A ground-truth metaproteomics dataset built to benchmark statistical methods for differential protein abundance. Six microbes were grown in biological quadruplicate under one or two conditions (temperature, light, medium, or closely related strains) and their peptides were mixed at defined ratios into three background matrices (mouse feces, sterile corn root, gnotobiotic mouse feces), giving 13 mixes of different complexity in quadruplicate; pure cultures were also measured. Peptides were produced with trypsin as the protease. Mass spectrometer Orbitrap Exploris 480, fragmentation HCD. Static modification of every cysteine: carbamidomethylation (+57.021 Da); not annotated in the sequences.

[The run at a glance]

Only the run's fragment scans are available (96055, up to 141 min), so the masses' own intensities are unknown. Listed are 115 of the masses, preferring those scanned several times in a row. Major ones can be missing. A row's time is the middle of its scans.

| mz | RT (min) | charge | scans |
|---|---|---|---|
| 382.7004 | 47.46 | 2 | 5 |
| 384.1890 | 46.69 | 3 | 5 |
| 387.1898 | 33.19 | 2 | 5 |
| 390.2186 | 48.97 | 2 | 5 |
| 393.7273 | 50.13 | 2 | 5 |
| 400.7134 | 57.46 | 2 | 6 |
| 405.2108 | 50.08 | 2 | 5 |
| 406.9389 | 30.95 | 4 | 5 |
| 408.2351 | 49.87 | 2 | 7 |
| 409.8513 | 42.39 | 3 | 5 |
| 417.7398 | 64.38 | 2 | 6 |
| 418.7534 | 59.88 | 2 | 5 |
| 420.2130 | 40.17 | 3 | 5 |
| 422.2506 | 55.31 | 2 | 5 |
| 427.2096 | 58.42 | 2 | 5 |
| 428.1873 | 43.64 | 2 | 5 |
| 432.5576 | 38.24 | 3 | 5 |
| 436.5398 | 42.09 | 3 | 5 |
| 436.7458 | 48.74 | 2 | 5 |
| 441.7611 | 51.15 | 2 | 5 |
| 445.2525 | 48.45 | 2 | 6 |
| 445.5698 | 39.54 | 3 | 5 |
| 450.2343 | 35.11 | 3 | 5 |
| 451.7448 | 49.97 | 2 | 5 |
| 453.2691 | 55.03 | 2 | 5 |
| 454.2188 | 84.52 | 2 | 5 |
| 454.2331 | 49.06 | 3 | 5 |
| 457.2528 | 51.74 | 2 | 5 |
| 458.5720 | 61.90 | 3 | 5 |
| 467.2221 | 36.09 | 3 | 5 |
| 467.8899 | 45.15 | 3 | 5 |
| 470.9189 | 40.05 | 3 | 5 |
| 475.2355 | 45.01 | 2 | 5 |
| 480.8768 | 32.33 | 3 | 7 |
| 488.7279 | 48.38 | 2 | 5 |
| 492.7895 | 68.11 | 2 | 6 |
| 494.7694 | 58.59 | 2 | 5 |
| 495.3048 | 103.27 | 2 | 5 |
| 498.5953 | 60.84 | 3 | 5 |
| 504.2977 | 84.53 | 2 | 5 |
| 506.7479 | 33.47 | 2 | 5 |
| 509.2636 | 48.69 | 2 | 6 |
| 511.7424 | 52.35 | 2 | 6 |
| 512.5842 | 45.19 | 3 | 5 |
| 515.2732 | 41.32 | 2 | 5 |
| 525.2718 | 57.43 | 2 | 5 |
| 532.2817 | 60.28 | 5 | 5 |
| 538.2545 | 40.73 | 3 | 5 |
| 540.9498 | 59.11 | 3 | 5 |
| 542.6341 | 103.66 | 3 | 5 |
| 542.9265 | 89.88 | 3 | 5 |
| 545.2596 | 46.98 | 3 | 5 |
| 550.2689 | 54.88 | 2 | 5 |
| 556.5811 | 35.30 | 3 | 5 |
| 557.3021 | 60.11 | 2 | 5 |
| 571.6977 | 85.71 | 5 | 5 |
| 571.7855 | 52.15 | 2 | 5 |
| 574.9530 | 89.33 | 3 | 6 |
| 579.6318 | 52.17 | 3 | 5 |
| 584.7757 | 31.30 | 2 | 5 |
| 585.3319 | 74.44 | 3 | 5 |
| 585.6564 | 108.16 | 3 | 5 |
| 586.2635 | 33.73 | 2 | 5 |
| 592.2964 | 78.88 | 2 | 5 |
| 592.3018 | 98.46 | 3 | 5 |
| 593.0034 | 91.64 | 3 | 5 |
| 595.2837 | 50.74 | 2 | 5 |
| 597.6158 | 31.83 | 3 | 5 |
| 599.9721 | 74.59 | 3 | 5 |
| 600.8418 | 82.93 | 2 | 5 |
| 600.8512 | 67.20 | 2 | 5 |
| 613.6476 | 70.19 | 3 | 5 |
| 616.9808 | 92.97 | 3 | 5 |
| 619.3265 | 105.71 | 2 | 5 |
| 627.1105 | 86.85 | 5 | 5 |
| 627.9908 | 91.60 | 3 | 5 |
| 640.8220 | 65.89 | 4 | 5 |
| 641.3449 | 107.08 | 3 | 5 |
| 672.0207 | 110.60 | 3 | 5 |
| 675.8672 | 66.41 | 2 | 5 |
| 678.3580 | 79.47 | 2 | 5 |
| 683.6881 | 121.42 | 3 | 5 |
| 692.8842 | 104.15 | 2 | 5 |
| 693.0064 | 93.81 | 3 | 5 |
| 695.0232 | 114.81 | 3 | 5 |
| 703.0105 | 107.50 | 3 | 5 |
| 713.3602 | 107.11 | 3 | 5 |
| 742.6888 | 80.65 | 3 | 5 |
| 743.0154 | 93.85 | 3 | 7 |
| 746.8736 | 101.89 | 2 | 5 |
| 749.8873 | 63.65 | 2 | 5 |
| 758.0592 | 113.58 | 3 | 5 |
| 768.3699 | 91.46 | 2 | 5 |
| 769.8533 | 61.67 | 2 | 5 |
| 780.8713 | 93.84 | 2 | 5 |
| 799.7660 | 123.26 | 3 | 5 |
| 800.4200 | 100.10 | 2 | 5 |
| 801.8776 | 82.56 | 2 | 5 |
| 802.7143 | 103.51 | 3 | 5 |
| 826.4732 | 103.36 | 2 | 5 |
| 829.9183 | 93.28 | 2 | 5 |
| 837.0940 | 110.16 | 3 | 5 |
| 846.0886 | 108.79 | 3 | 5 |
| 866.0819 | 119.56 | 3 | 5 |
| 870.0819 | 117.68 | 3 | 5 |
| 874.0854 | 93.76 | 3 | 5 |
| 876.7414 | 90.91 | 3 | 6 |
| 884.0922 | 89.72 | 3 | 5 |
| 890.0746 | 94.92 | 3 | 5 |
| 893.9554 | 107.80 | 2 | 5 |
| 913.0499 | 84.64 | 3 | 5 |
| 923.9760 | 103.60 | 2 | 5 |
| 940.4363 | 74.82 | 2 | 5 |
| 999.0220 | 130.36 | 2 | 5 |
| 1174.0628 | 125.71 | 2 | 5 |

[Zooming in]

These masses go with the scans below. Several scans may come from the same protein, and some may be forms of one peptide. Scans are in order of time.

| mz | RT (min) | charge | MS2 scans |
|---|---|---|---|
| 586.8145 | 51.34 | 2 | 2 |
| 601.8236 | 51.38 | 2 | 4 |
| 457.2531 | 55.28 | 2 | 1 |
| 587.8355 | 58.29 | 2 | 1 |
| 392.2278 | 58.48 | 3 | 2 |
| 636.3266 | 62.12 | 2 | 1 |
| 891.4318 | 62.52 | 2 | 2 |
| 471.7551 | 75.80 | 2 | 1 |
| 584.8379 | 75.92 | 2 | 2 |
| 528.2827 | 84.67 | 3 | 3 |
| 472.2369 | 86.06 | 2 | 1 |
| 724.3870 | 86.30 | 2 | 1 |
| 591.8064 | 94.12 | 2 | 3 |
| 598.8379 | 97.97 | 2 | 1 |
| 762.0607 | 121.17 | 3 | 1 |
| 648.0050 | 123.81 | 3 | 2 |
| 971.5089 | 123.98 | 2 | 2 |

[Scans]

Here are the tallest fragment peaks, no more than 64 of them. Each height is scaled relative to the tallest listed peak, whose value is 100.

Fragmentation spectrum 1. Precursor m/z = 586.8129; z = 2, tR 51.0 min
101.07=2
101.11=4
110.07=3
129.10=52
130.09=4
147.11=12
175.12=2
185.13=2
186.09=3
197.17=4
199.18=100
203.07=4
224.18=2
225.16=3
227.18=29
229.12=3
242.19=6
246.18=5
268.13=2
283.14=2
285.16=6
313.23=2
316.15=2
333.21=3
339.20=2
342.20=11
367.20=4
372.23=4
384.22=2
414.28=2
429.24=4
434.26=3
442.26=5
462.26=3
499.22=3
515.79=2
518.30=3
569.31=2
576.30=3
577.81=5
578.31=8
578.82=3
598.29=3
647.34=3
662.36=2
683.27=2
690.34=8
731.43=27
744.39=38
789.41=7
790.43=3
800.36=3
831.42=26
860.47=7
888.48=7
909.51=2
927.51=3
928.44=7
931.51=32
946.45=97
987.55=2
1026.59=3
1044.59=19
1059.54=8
Ranked matches:
1) LIDSPANSEVK (almost certain)
Annotated peaks: immonium K at 101.11 | y1-H2O at 129.10 | y1-NH3 at 130.09 | y1 at 147.11 | AN internal at 186.09 | a2 at 199.18 | DS internal at 203.07 | b2 at 227.18 | ID internal at 229.12 | y2 at 246.18 | PAN internal at 283.14 | IDS internal at 316.15 | b3 at 342.20 | b4 at 429.24 | y4 at 462.26 | PANSE internal at 499.22 | y5 at 576.30 | parent-H2O++ at 577.81 | PANSEV internal at 598.29 | y6 at 647.34 | y7 at 744.39 | y8 at 831.42 | y9-H2O at 928.44 | y9 at 946.45 | y10 at 1059.54
Likely co-fragmented peptide: KLAEPSLTSVK/2 at m/z 586.85, with b2 at 242.19 | b3 at 313.23 | y3 at 333.21 | y4 at 434.26 | b4 at 442.26 | y7 at 731.43 | y8 at 860.47 | b9 at 927.51 | y9 at 931.51 | b10 at 1026.59 | y10 at 1044.59

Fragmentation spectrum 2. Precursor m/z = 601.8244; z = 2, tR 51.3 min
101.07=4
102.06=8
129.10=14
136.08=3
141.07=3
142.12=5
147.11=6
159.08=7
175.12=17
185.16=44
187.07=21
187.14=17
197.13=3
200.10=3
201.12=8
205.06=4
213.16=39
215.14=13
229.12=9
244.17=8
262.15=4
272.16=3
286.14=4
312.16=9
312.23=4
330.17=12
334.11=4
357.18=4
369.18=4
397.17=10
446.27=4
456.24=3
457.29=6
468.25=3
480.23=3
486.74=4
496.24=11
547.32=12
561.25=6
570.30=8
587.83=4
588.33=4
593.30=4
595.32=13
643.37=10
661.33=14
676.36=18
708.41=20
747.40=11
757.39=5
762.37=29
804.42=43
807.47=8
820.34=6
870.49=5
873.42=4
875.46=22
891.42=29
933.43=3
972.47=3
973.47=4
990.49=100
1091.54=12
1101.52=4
Ranked matches:
1) LVVETGNSVER (almost certain)
Annotated peaks: immonium E at 102.06 | TG-H2O internal at 141.07 | TG internal at 159.08 | y1 at 175.12 | a2 at 185.16 | VE-CO internal at 201.12 | b2 at 213.16 | VE internal at 229.12 | b3 at 312.23 | y9-H2O++ at 486.74 | parent-NH3++ at 593.30 | y6 at 661.33 | y7 at 762.37 | y8 at 891.42 | y9-H2O at 972.47 | y9-H2O iso1 at 973.47 | y9 at 990.49
Likely co-fragmented peptide: LTDAGAETAISR/2 at m/z 602.81, with b2 at 215.14 | y2 at 262.15 | b3 at 330.17 | y4 at 446.27 | y5 at 547.32 | y6 at 676.36 | y7 at 747.40 | y8 at 804.42 | y9 at 875.46 | y11 at 1091.54

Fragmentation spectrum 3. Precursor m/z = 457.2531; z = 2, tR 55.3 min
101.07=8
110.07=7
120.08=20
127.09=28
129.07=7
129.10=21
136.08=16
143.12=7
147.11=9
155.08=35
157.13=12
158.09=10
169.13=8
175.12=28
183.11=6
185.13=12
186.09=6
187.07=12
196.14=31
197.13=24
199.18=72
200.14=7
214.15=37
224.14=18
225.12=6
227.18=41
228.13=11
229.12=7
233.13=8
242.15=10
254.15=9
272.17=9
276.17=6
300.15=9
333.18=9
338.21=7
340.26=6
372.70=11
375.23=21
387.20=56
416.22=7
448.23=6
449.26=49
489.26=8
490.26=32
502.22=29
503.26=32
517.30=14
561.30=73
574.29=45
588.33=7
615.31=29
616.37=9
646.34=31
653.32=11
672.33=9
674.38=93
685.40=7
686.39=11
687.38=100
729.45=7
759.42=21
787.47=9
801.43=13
Ranked matches:
1) GPIEALGEK (highly likely)
Annotated peaks: a2 at 127.09 | y1-H2O at 129.10 | y1 at 147.11 | b2 at 155.08 | y3 at 333.18 | y5 at 517.30 | y6 at 646.34 | y7 at 759.42

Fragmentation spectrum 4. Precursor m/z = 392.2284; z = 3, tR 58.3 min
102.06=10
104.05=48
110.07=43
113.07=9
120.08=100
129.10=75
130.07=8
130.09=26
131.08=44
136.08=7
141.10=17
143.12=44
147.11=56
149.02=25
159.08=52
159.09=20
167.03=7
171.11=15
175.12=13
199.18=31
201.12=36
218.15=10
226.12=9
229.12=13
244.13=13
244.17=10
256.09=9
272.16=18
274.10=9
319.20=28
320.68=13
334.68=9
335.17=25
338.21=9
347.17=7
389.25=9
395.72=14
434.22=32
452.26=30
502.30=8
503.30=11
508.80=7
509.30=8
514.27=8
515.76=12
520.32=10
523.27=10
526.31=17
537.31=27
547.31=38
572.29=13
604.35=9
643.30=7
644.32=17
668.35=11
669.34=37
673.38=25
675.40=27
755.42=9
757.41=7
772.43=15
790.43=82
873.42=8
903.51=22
Ranked matches:
1) TGLIDKIDTAK (almost certain)
Annotated peaks: y1-H2O at 129.10 | y1-NH3 at 130.09 | a2 at 131.08 | GL-CO internal at 143.12 | y1 at 147.11 | b2 at 159.08 | GL internal at 171.11 | y2-NH3 at 201.12 | y2 at 218.15 | ID internal at 229.12 | DK internal at 244.13 | a3 at 244.17 | b3 at 272.16 | y3 at 319.20 | y6++ at 338.21 | y7++ at 395.72 | y4 at 434.22 | y8++ at 452.26 | y9++ at 508.80 | y9++ iso1 at 509.30 | y10++ at 537.31 | y5 at 547.31 | y6 at 675.40 | y7 at 790.43 | y8 at 903.51

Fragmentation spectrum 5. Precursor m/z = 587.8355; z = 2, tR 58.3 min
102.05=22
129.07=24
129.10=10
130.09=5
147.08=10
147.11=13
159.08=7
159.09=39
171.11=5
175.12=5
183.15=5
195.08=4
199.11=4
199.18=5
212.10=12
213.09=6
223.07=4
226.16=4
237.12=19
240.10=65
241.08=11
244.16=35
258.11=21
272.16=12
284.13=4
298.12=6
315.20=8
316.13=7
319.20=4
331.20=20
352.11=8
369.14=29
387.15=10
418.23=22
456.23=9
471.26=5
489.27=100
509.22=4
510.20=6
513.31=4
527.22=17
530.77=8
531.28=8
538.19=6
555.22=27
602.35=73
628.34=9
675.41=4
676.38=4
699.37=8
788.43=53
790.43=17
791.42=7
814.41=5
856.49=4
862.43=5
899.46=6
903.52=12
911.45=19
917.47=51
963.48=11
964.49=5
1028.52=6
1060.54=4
Same neutral mass as scan 4, in a different charge state and at about the same time. The peaks in common include that scan's b2, b3, y1, y3, y6, y7 and y8.
Ranked matches:
1) TGLIDKIDTAK (highly likely)
Annotated peaks: y1-H2O at 129.10 | y1-NH3 at 130.09 | y1 at 147.11 | b2 at 159.08 | a3 at 244.16 | b3 at 272.16 | y3 at 319.20 | y6 at 675.41 | y7 at 790.43 | b8 at 856.49 | y8 at 903.52
Likely co-fragmented peptide: EQEWIASSPK/2 at m/z 587.79, with b2 at 258.11 | y3 at 331.20 | b3 at 387.15 | y4 at 418.23 | y5 at 489.27 | y6 at 602.35 | y7 at 788.43 | y8 at 917.47

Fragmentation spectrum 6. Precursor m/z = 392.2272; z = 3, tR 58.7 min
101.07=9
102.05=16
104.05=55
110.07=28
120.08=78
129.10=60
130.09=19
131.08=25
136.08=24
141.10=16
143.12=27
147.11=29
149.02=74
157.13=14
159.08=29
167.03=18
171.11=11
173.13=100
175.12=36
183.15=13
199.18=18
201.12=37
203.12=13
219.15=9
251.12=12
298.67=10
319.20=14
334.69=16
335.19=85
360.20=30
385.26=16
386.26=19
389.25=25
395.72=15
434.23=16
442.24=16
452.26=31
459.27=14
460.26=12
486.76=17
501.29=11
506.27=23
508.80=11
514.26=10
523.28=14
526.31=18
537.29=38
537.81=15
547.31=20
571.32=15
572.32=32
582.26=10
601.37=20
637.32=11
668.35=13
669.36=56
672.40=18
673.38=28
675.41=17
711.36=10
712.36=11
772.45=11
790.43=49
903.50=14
The same neutral mass as scan 5, in a different charge state and at about the same time. The peaks in common include that scan's b2, y1, y3, y6 and y7.
Ranked matches:
1) TGLIDKIDTAK (almost certain)
Annotated peaks: y1-H2O at 129.10 | y1-NH3 at 130.09 | a2 at 131.08 | y1 at 147.11 | b2 at 159.08 | y2-NH3 at 201.12 | y3 at 319.20 | y7++ at 395.72 | y4 at 434.23 | y8++ at 452.26 | b10-NH3++ at 506.27 | y9++ at 508.80 | y5 at 547.31 | y6 at 675.41 | y7 at 790.43

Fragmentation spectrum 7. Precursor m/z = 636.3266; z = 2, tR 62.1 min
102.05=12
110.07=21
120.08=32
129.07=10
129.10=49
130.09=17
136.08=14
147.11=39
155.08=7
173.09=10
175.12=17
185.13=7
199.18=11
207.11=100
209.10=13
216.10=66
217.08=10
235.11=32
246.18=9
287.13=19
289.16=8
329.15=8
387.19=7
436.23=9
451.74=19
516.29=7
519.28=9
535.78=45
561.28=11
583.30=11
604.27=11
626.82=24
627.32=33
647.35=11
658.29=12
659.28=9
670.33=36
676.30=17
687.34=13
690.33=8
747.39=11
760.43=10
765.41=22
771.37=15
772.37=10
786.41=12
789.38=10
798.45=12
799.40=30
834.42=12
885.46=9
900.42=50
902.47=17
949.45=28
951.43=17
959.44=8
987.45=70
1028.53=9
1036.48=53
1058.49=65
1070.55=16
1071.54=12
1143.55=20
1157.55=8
Ranked matches:
1) KDEIVTFYEK (highly likely)
Annotated peaks: immonium E at 102.05 | immonium F at 120.08 | y1-H2O at 129.10 | y1-NH3 at 130.09 | immonium Y at 136.08 | y1 at 147.11 | parent-H2O++ at 627.32 | y5 at 687.34 | y6 at 786.41 | y8 at 1028.53 | y9 at 1143.55
Likely co-fragmented peptide: TNASTESFFNR/2 at m/z 637.29, with y1 at 175.12 | b2 at 216.10 | b3 at 287.13 | y2 at 289.16 | y3 at 436.23 | y4 at 583.30 | y5 at 670.33 | y7 at 900.42 | y8 at 987.45 | y9 at 1058.49

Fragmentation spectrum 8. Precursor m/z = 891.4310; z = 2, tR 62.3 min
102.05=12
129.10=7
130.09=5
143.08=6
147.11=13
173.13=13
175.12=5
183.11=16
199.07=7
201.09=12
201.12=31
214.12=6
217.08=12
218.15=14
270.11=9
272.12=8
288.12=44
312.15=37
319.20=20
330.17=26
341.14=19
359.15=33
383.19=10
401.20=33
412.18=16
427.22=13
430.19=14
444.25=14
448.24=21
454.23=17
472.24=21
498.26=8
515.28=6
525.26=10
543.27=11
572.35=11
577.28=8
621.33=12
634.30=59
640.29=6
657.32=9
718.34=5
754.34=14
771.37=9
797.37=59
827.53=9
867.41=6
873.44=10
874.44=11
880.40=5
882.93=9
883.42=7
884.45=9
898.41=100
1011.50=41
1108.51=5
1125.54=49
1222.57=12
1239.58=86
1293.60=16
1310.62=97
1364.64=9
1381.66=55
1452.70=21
Ranked matches:
1) LSEAAANNLTYGEETAK (almost certain)
Annotated peaks: immonium E at 102.05 | y1-H2O at 129.10 | y1-NH3 at 130.09 | AA internal at 143.08 | y1 at 147.11 | a2 at 173.13 | b2-H2O at 183.11 | SE-H2O internal at 199.07 | EA internal at 201.09 | b2 at 201.12 | AAA internal at 214.12 | SE internal at 217.08 | y2 at 218.15 | SEA-H2O internal at 270.11 | EAA internal at 272.12 | SEA internal at 288.12 | b3-H2O at 312.15 | y3 at 319.20 | b3 at 330.17 | SEAA internal at 359.15 | b4-H2O at 383.19 | b4 at 401.20 | a5 at 444.25 | y4 at 448.24 | b5-H2O at 454.23 | b5 at 472.24 | a6 at 515.28 | b6-H2O at 525.26 | b6 at 543.27 | y5 at 577.28 | y6 at 634.30 | b7-NH3 at 640.29 | b7 at 657.32 | y14-NH3++ at 718.34 | b8-NH3 at 754.34 | b8 at 771.37 | y7 at 797.37 | b9-NH3 at 867.41 | y8-H2O at 880.40 | b9 at 884.45 | y8 at 898.41 | y9 at 1011.50 | y10-NH3 at 1108.51 | y10 at 1125.54 | y11 at 1239.58 | y12-NH3 at 1293.60 | y12 at 1310.62 | y13-NH3 at 1364.64 | y13 at 1381.66 | y14 at 1452.70

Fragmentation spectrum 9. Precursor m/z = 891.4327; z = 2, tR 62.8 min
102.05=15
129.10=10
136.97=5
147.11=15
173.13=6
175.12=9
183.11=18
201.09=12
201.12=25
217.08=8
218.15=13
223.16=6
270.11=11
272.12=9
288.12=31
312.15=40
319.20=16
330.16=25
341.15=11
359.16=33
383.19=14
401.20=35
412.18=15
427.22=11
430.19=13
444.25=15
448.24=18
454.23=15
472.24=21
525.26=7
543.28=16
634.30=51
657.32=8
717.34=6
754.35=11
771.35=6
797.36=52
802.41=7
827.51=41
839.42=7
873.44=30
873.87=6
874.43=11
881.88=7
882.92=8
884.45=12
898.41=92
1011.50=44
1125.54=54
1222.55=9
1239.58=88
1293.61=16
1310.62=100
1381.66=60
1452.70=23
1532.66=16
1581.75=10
The same precursor as scan 8 and at about the same time. Shared peaks include scan 8's y7, y8, y9, y10, y11, y12, y13 and y14.
Ranked matches:
1) LSEAAANNLTYGEETAK (almost certain)
Annotated peaks: immonium E at 102.05 | y1-H2O at 129.10 | y1 at 147.11 | a2 at 173.13 | b2-H2O at 183.11 | EA internal at 201.09 | b2 at 201.12 | SE internal at 217.08 | y2 at 218.15 | SEA-H2O internal at 270.11 | EAA internal at 272.12 | SEA internal at 288.12 | b3-H2O at 312.15 | y3 at 319.20 | b3 at 330.16 | SEAA internal at 359.16 | b4-H2O at 383.19 | b4 at 401.20 | a5 at 444.25 | y4 at 448.24 | b5-H2O at 454.23 | b5 at 472.24 | b6-H2O at 525.26 | b6 at 543.28 | y6 at 634.30 | b7 at 657.32 | b8-NH3 at 754.35 | b8 at 771.35 | y7 at 797.36 | parent-NH3++ at 882.92 | b9 at 884.45 | y8 at 898.41 | y9 at 1011.50 | y10 at 1125.54 | y11-NH3 at 1222.55 | y11 at 1239.58 | y12-NH3 at 1293.61 | y12 at 1310.62 | y13 at 1381.66 | y14 at 1452.70 | y15 at 1581.75

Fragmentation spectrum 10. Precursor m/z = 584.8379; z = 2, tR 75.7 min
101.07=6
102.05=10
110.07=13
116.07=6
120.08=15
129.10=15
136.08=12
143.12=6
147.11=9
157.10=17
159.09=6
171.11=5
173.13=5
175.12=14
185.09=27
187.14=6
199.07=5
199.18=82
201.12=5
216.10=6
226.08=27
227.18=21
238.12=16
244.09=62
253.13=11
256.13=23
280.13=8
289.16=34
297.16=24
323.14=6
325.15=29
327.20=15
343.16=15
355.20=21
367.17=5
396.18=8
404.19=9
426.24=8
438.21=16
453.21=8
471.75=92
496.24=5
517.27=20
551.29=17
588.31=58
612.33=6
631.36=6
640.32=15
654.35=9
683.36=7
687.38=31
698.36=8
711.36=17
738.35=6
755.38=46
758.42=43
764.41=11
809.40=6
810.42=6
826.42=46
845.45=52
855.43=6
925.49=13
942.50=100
Ranked matches:
1) LIPSAVALDNR (almost certain)
Annotated peaks: AV-CO internal at 143.12 | PS-CO internal at 157.10 | AV internal at 171.11 | y1 at 175.12 | PS internal at 185.09 | a2 at 199.18 | b2 at 227.18 | PSA-H2O internal at 238.12 | PSA internal at 256.13 | y2 at 289.16 | PSAV internal at 355.20 | y3 at 404.19 | PSAVA internal at 426.24 | y9++ at 471.75 | y4 at 517.27 | y5 at 588.31 | y6 at 687.38 | y7 at 758.42 | y8 at 845.45 | y9 at 942.50
Likely co-fragmented peptide: ENVAGFIANHP/2 at m/z 584.79, with y1 at 116.07 | b2 at 244.09 | y2 at 253.13 | b3 at 343.16 | y3 at 367.17 | y4 at 438.21 | y5 at 551.29 | y6 at 698.36 | y7 at 755.38 | y8 at 826.42 | y9 at 925.49

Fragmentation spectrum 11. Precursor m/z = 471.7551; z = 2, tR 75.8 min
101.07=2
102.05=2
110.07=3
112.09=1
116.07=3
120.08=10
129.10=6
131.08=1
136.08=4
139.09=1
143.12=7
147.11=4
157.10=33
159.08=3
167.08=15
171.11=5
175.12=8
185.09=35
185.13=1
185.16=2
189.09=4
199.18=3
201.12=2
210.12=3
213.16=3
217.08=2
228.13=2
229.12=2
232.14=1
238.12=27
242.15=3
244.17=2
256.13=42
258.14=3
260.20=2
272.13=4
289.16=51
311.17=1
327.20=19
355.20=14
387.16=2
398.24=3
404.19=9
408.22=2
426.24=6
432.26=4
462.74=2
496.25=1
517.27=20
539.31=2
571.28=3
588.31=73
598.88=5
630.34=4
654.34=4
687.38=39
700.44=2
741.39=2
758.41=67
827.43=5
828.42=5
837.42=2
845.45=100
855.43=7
Relative to scan 10, the neutral mass is about 226.17 Da lighter. The peaks in common include that scan's y1, y2, y3, y4, y5, y6, y7 and y8.
Ranked matches:
1) PSAVALDNR (almost certain)
Annotated peaks: immonium R-NH3 at 112.09 | SA-CO internal at 131.08 | AV-CO internal at 143.12 | a2 at 157.10 | SA internal at 159.08 | b2-H2O at 167.08 | AV internal at 171.11 | y1 at 175.12 | b2 at 185.09 | AL internal at 185.13 | LD-CO internal at 201.12 | a3 at 228.13 | LD internal at 229.12 | b3-H2O at 238.12 | AVA internal at 242.15 | b3 at 256.13 | SAV internal at 258.14 | y2-NH3 at 272.13 | y2 at 289.16 | a4 at 327.20 | b4 at 355.20 | y3-NH3 at 387.16 | a5 at 398.24 | y3 at 404.19 | b5-H2O at 408.22 | b5 at 426.24 | parent-H2O++ at 462.74 | y4 at 517.27 | b6 at 539.31 | y5-NH3 at 571.28 | y5 at 588.31 | b7 at 654.34 | y6 at 687.38 | y7-NH3 at 741.39 | y7 at 758.41 | y8-H2O at 827.43 | y8-NH3 at 828.42 | y8 at 845.45

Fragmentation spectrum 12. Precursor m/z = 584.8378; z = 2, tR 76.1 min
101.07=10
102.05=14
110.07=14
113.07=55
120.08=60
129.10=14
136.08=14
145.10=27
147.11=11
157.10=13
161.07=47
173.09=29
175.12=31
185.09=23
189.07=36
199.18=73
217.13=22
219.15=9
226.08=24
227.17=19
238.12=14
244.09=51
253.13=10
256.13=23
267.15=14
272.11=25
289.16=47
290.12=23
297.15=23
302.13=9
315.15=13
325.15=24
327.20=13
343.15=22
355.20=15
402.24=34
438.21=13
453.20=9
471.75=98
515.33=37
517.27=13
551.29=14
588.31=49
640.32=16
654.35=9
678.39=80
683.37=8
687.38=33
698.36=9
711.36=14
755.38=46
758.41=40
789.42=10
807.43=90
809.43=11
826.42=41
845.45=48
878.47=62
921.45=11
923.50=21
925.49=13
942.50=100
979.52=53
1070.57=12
The same precursor as scan 10 and at about the same time. Recurring here: scan 10's y2, y4, y5, y6, y7, y8, y9 and y9++.
Ranked matches:
1) LIPSAVALDNR (almost certain)
Annotated peaks: y1 at 175.12 | a2 at 199.18 | b2 at 227.17 | PSA-H2O internal at 238.12 | PSA internal at 256.13 | y2 at 289.16 | PSAV internal at 355.20 | y9++ at 471.75 | y4 at 517.27 | y5 at 588.31 | y6 at 687.38 | y7 at 758.41 | y8 at 845.45 | y9 at 942.50
Likely co-fragmented peptide: GMTAEYLLNR/2 at m/z 584.29, with b2 at 189.07 | b3 at 290.12 | y3 at 402.24 | y4 at 515.33 | y5 at 678.39 | y6 at 807.43 | y7 at 878.47 | y8 at 979.52

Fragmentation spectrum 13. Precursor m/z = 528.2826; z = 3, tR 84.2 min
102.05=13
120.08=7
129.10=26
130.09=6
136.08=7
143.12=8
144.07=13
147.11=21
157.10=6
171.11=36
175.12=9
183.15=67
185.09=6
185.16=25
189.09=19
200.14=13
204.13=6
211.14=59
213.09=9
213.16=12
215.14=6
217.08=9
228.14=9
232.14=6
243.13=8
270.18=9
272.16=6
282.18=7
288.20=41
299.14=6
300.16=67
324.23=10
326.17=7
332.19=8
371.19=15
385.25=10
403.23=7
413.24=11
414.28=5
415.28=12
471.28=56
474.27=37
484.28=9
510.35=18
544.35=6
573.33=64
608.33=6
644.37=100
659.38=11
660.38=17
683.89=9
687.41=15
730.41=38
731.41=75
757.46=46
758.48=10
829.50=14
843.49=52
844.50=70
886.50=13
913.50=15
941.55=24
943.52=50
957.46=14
Ranked matches:
1) DTPDLKGPIEALGEK (about even)
Annotated peaks: immonium E at 102.05 | y1-H2O at 129.10 | y1-NH3 at 130.09 | y1 at 147.11 | a2 at 189.09 | b2 at 217.08 | y13++ at 683.89 | y9 at 913.50
Likely co-fragmented peptide: LGELAVADLR/2 at m/z 528.80, with b2 at 171.11 | y1 at 175.12 | y2 at 288.20 | b3 at 300.16 | y3 at 403.23 | b4 at 413.24 | y4 at 474.27 | b5 at 484.28 | y5 at 573.33 | y6 at 644.37 | y7 at 757.46 | y8 at 886.50 | y9 at 943.52

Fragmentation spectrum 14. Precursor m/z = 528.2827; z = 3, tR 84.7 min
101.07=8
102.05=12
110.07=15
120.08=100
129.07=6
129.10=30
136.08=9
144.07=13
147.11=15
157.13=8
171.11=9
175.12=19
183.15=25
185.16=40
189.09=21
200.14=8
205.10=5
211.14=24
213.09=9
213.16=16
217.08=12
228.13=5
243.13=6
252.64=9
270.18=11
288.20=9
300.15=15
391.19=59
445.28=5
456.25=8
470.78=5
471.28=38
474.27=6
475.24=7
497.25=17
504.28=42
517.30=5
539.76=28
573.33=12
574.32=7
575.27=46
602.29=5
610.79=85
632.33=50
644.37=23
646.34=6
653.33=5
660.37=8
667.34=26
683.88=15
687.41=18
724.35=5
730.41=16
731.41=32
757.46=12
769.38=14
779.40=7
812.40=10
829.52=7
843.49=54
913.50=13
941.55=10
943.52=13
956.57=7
Compared with scan 3, the neutral mass is about 669.33 Da heavier. Recurring here: scan 3's y1, y5 and y6.
Ranked matches:
1) DTPDLKGPIEALGEK (highly likely)
Annotated peaks: immonium E at 102.05 | y1-H2O at 129.10 | y1 at 147.11 | a2 at 189.09 | b2 at 217.08 | y13+++ at 456.25 | y5 at 517.30 | y6 at 646.34 | y13++ at 683.88 | y9 at 913.50
Likely co-fragmented peptide: LGELAVADLR/2 at m/z 528.80, with b2 at 171.11 | y1 at 175.12 | y2 at 288.20 | b3 at 300.15 | y4 at 474.27 | y5 at 573.33 | y6 at 644.37 | y7 at 757.46 | y9 at 943.52

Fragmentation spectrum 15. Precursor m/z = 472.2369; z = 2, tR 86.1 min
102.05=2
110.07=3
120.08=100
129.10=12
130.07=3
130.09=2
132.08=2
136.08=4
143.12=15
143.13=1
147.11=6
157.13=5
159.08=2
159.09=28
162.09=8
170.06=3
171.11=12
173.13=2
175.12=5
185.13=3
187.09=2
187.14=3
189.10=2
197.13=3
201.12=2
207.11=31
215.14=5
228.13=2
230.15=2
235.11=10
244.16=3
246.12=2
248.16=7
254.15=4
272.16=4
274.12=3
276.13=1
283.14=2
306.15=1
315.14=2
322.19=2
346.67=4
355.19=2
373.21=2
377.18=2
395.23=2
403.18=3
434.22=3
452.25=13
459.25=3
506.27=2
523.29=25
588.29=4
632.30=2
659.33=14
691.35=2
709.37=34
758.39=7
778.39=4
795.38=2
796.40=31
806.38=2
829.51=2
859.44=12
Ranked matches:
1) FSWAGFTK (almost certain)
Annotated peaks: immonium F at 120.08 | y1-H2O at 129.10 | y1-NH3 at 130.09 | y1 at 147.11 | immonium W at 159.09 | a2 at 207.11 | y2-H2O at 230.15 | b2 at 235.11 | SW-CO internal at 246.12 | y2 at 248.16 | SW internal at 274.12 | AGF internal at 276.13 | GFT internal at 306.15 | WAG internal at 315.14 | y6-NH3++ at 346.67 | AGFT internal at 377.18 | y3 at 395.23 | b3-H2O at 403.18 | y4 at 452.25 | y5 at 523.29 | y6-H2O at 691.35 | y6 at 709.37 | y7-H2O at 778.39 | y7 at 796.40
Likely co-fragmented peptide: VALTGLTVAEHFR/3 at m/z 471.93, with b2 at 171.11 | y1 at 175.12 | y2 at 322.19 | y3 at 459.25 | y4 at 588.29 | y5 at 659.33 | y6 at 758.39 | y7 at 859.44

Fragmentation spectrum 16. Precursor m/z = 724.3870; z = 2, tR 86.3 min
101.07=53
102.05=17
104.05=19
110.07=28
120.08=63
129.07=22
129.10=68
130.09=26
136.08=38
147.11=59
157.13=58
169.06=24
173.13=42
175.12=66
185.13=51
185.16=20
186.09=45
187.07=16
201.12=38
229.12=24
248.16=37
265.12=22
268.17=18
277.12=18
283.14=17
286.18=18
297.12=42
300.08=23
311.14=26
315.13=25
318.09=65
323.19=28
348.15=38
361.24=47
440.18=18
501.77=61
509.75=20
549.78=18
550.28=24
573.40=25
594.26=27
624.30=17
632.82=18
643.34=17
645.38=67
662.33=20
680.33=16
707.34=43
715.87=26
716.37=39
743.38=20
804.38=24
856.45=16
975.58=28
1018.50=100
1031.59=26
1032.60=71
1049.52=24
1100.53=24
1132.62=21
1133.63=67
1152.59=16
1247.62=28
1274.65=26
Ranked matches:
1) EGQTGGMNVLVLTK with an M+1 precursor (almost certain)
Annotated peaks: immonium Q at 101.07 | a1 at 102.05 | immonium M at 104.05 | y1-H2O at 129.10 | y1-NH3 at 130.09 | y1 at 147.11 | b2-H2O at 169.06 | b2 at 187.07 | y2 at 248.16 | b3-H2O at 297.12 | b3 at 315.13 | y3 at 361.24 | y5 at 573.40 | y10 at 1031.59 | y10 iso1 at 1032.60

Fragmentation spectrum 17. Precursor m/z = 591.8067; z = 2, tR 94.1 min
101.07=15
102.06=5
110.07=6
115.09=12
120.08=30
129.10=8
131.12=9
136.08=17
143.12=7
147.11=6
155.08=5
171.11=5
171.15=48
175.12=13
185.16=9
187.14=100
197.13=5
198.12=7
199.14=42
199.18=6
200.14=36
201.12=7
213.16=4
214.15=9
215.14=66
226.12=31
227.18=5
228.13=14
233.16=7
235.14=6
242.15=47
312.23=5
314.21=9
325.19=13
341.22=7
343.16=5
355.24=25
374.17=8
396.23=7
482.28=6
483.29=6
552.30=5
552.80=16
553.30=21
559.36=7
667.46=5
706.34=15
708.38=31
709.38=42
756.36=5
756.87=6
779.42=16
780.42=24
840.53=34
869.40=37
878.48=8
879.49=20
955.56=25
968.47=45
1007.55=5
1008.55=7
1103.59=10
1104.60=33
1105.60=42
Ranked matches:
1) TLVYDPFEAK (highly likely)
Annotated peaks: immonium E at 102.06 | immonium F at 120.08 | y1-H2O at 129.10 | immonium Y at 136.08 | y1 at 147.11 | a2 at 187.14 | b2-H2O at 197.13 | y2-H2O at 200.14 | y2-NH3 at 201.12 | b2 at 215.14 | b3 at 314.21 | PFE internal at 374.17 | y6 at 706.34 | y7 at 869.40 | y8 at 968.47
Likely co-fragmented peptide: VVIQLLPQVAPEHVAR/3 at m/z 590.35, with y1 at 175.12 | b2 at 199.14 | b3 at 312.23 | y4 at 482.28 | y6 at 708.38 | y7 at 779.42 | y8 at 878.48 | y10 at 1103.59

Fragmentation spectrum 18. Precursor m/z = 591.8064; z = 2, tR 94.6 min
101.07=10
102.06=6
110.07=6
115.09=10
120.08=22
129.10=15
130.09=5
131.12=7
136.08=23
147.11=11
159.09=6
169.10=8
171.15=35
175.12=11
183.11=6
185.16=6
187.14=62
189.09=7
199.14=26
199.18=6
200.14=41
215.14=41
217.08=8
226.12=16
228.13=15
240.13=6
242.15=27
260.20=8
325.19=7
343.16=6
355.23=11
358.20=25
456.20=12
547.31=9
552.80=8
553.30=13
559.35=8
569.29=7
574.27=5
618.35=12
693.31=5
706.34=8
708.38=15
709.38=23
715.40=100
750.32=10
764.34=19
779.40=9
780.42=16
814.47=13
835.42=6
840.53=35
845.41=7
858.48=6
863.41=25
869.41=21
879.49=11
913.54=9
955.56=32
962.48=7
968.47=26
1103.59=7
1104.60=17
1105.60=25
The same precursor as scan 17 and at about the same time. Recurring here: scan 17's b2, y1, y6, y7 and y8.
Ranked matches:
1) TLVYDPFEAK (highly likely)
Annotated peaks: immonium E at 102.06 | immonium F at 120.08 | y1-H2O at 129.10 | y1-NH3 at 130.09 | immonium Y at 136.08 | y1 at 147.11 | a2 at 187.14 | y2-H2O at 200.14 | b2 at 215.14 | y6 at 706.34 | y7 at 869.41 | y8 at 968.47
Likely co-fragmented peptide: LTGEYEAVVVPAASEIK/3 at m/z 592.65, with y2 at 260.20 | y5 at 547.31 | y6 at 618.35 | b6 at 693.31 | y7 at 715.40 | b7 at 764.34 | b8 at 863.41 | y9 at 913.54 | b9 at 962.48

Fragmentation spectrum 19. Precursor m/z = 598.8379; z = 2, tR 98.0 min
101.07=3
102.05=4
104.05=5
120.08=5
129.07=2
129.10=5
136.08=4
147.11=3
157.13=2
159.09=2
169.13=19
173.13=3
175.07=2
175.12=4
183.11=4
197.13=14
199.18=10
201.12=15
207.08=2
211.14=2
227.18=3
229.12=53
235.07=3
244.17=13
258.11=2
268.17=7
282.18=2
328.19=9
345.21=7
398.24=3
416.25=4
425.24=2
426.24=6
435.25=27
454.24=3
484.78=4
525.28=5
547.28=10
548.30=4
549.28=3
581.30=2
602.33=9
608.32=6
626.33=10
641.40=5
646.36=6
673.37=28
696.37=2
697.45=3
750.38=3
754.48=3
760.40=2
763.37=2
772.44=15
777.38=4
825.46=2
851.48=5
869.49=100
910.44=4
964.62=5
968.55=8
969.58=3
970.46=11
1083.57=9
Ranked matches:
1) LDVPVAWATPK (almost certain)
Annotated peaks: y1-H2O at 129.10 | y1 at 147.11 | immonium W at 159.09 | VP-CO internal at 169.13 | VP internal at 197.13 | a2 at 201.12 | b2 at 229.12 | y2 at 244.17 | PVA internal at 268.17 | b3 at 328.19 | y3 at 345.21 | y4-H2O at 398.24 | y4 at 416.25 | b4 at 425.24 | y8-H2O++ at 426.24 | y8++ at 435.25 | PVAW internal at 454.24 | y9++ at 484.78 | PVAWA internal at 525.28 | y5 at 602.33 | PVAWAT internal at 626.33 | y6 at 673.37 | y7 at 772.44 | y8-H2O at 851.48 | y8 at 869.49 | y9 at 968.55

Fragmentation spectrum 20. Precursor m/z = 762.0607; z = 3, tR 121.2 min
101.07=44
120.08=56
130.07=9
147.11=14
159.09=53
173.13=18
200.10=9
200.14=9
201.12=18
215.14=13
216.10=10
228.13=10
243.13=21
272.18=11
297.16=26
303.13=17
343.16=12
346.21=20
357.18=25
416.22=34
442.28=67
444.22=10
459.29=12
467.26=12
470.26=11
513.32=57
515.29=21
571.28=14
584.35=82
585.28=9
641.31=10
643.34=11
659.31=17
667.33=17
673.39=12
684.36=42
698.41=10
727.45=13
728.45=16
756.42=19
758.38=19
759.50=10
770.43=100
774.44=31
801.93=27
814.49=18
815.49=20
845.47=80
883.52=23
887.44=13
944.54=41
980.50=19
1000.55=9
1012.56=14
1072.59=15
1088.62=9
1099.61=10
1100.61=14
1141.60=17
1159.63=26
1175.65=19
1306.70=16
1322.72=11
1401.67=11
Ranked matches:
1) SSQLVQLMQQEEIWAAPIGR (almost certain)
Annotated peaks: immonium Q at 101.07 | immonium W at 159.09 | b3 at 303.13 | b4 at 416.22 | y4 at 442.28 | y5 at 513.32 | b5 at 515.29 | y6 at 584.35 | b6 at 643.34 | b7 at 756.42 | y7 at 770.43 | y8 at 883.52 | y9 at 1012.56 | y10 at 1141.60 | b12 at 1401.67
Likely co-fragmented peptide: LENIDVPAQFSQVATDVLAQK/3 at m/z 762.74, with y1 at 147.11 | b2 at 243.13 | y3 at 346.21 | b3 at 357.18 | y4 at 459.29 | b4 at 470.26 | y6 at 673.39 | b6 at 684.36 | y7 at 774.44 | y8 at 845.47 | y9 at 944.54 | b9 at 980.50 | y11 at 1159.63 | y12 at 1306.70

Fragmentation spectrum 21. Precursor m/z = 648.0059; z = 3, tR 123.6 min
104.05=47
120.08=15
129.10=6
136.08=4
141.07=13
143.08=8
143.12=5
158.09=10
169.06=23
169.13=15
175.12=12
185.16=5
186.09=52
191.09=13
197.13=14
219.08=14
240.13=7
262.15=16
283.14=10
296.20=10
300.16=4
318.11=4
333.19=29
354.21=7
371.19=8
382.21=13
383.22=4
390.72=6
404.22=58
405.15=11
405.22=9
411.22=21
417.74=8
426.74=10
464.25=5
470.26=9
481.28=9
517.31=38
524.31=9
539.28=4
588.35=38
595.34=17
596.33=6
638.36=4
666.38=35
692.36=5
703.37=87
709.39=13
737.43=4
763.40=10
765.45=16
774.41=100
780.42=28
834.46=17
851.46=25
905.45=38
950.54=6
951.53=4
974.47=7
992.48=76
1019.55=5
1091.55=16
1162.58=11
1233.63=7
Ranked matches:
1) ANPVVDLAAVSMADALAASR (almost certain)
Annotated peaks: immonium M at 104.05 | AA internal at 143.08 | a2 at 158.09 | b2-NH3 at 169.06 | PV-CO internal at 169.13 | y1 at 175.12 | b2 at 186.09 | SM-CO internal at 191.09 | PV internal at 197.13 | SM internal at 219.08 | y2 at 262.15 | b3 at 283.14 | PVV internal at 296.20 | DLA internal at 300.16 | MAD internal at 318.11 | y3 at 333.19 | a4 at 354.21 | DLAA internal at 371.19 | b4 at 382.21 | y4 at 404.22 | PVVD internal at 411.22 | b5-NH3 at 464.25 | b5 at 481.28 | y5 at 517.31 | PVVDL internal at 524.31 | y6 at 588.35 | PVVDLA internal at 595.34 | b7-NH3 at 692.36 | y7 at 703.37 | b7 at 709.39 | b8-NH3 at 763.40 | y8 at 774.41 | b8 at 780.42 | b9 at 851.46 | y9 at 905.45 | b10 at 950.54 | y10-H2O at 974.47 | y10 at 992.48 | b11-H2O at 1019.55 | y11 at 1091.55 | y12 at 1162.58 | y13 at 1233.63

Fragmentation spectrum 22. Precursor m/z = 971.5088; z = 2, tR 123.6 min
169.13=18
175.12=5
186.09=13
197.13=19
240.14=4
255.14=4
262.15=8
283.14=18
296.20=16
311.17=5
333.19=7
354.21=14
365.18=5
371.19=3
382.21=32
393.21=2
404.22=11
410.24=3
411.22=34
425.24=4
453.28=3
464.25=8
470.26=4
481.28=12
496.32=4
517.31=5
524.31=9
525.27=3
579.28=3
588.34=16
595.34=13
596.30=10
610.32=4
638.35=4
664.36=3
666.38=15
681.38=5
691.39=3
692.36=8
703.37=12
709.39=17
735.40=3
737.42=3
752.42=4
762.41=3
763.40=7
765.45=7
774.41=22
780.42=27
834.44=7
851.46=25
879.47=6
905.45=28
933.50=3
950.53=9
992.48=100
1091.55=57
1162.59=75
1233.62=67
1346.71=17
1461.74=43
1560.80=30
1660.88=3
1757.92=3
The same neutral mass as scan 21, at another charge and at about the same time. Shared peaks include scan 21's y6, y7, y8, y9, y10, y11, y12 and y13.
Ranked matches:
1) ANPVVDLAAVSMADALAASR (almost certain)
Annotated peaks: PV-CO internal at 169.13 | y1 at 175.12 | b2 at 186.09 | PV internal at 197.13 | a3 at 255.14 | y2 at 262.15 | b3 at 283.14 | PVV internal at 296.20 | NPV internal at 311.17 | y3 at 333.19 | a4 at 354.21 | b4-NH3 at 365.18 | b4 at 382.21 | y4 at 404.22 | NPVV internal at 410.24 | PVVD internal at 411.22 | a5 at 453.28 | b5-NH3 at 464.25 | b5 at 481.28 | y5 at 517.31 | PVVDL internal at 524.31 | b6-NH3 at 579.28 | y6 at 588.34 | PVVDLA internal at 595.34 | b6 at 596.30 | b7-NH3 at 692.36 | y7 at 703.37 | b7 at 709.39 | b8-H2O at 762.41 | b8-NH3 at 763.40 | y8 at 774.41 | b8 at 780.42 | b9-NH3 at 834.44 | b9 at 851.46 | y9 at 905.45 | b10-NH3 at 933.50 | b10 at 950.53 | y10 at 992.48 | y11 at 1091.55 | y12 at 1162.59 | y13 at 1233.62 | y14 at 1346.71 | y15 at 1461.74 | y16 at 1560.80

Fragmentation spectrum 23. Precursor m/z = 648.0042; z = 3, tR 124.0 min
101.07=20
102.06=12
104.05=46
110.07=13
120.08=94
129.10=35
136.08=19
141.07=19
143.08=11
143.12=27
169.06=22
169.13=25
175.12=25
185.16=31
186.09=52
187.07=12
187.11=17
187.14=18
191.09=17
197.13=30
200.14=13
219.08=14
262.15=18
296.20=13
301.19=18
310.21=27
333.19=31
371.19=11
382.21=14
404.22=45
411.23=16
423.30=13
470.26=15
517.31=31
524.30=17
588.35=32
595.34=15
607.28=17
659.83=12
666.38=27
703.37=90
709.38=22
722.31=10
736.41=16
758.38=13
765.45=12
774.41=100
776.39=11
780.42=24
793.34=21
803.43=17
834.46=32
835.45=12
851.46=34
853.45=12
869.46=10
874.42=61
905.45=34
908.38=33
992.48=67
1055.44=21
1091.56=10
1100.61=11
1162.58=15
The same precursor as scan 21 and at about the same time. Shared peaks include scan 21's y5, y6, y7, y8, y9, y10, y11 and y12.
Ranked matches:
1) ANPVVDLAAVSMADALAASR (almost certain)
Annotated peaks: immonium M at 104.05 | AA internal at 143.08 | b2-NH3 at 169.06 | PV-CO internal at 169.13 | y1 at 175.12 | b2 at 186.09 | AD internal at 187.07 | VS internal at 187.11 | SM-CO internal at 191.09 | PV internal at 197.13 | SM internal at 219.08 | y2 at 262.15 | PVV internal at 296.20 | y3 at 333.19 | DLAA internal at 371.19 | b4 at 382.21 | y4 at 404.22 | PVVD internal at 411.23 | y5 at 517.31 | PVVDL internal at 524.30 | y6 at 588.35 | PVVDLA internal at 595.34 | y7 at 703.37 | b7 at 709.38 | y8 at 774.41 | b8 at 780.42 | b9 at 851.46 | y9 at 905.45 | y10 at 992.48 | y11 at 1091.56 | y12 at 1162.58
Likely co-fragmented peptide: MTTDLLTLFDADEATMR/3 at m/z 648.64, with y5 at 607.28 | y6 at 722.31 | y7 at 793.34 | y8 at 908.38 | y9 at 1055.44

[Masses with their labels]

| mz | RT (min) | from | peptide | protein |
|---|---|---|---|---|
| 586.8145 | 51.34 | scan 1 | LIDSPANSEVK | Solute-binding component of ABC transporter (Q1MCG3) |
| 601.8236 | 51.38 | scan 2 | LVVETGNSVER | Solute-binding component of ABC transporter (Q1MCG3) |
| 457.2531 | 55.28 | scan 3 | GPIEALGEK | Solute-binding component of ABC transporter (Q1MCG3) |
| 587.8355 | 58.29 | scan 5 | TGLIDKIDTAK | Solute-binding component of ABC transporter (Q1MCG3) |
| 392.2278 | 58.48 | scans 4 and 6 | TGLIDKIDTAK | Solute-binding component of ABC transporter (Q1MCG3) |
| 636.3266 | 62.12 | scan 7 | KDEIVTFYEK | Solute-binding component of ABC transporter (Q1MCG3) |
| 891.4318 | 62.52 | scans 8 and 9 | LSEAAANNLTYGEETAK | Solute-binding component of ABC transporter (Q1MCG3) |
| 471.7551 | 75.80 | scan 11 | PSAVALDNR | Solute-binding component of ABC transporter (Q1MCG3) |
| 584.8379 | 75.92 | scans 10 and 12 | LIPSAVALDNR | Solute-binding component of ABC transporter (Q1MCG3) |
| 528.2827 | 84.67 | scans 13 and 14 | DTPDLKGPIEALGEK | Solute-binding component of ABC transporter (Q1MCG3) |
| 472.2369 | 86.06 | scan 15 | FSWAGFTK | Solute-binding component of ABC transporter (Q1MCG3) |
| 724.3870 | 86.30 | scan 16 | EGQTGGMNVLVLTK with an M+1 precursor | Solute-binding component of ABC transporter (Q1MCG3) |
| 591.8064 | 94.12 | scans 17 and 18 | TLVYDPFEAK | Solute-binding component of ABC transporter (Q1MCG3) |
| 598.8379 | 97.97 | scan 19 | LDVPVAWATPK | Solute-binding component of ABC transporter (Q1MCG3) |
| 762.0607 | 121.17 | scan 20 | SSQLVQLMQQEEIWAAPIGR | Solute-binding component of ABC transporter (Q1MCG3) |
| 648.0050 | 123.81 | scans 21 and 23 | ANPVVDLAAVSMADALAASR | Solute-binding component of ABC transporter (Q1MCG3) |
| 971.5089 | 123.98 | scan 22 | ANPVVDLAAVSMADALAASR | Solute-binding component of ABC transporter (Q1MCG3) |

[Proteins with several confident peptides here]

- Scans 1, 2, 3, 4, 5, 6, 7, 8, 9, 10, 11, 12, 14, 15, 16, 17, 18, 19, 20, 21, 22 and 23: 15 peptides of Solute-binding component of ABC transporter (RL3878, Q1MCG3, Rhizobium johnstonii). These scans cover residues 40-49, 54-64, 73-103, 181-258, 286-313 and 317-327 of its 340 residues. Scan 13 may belong here too.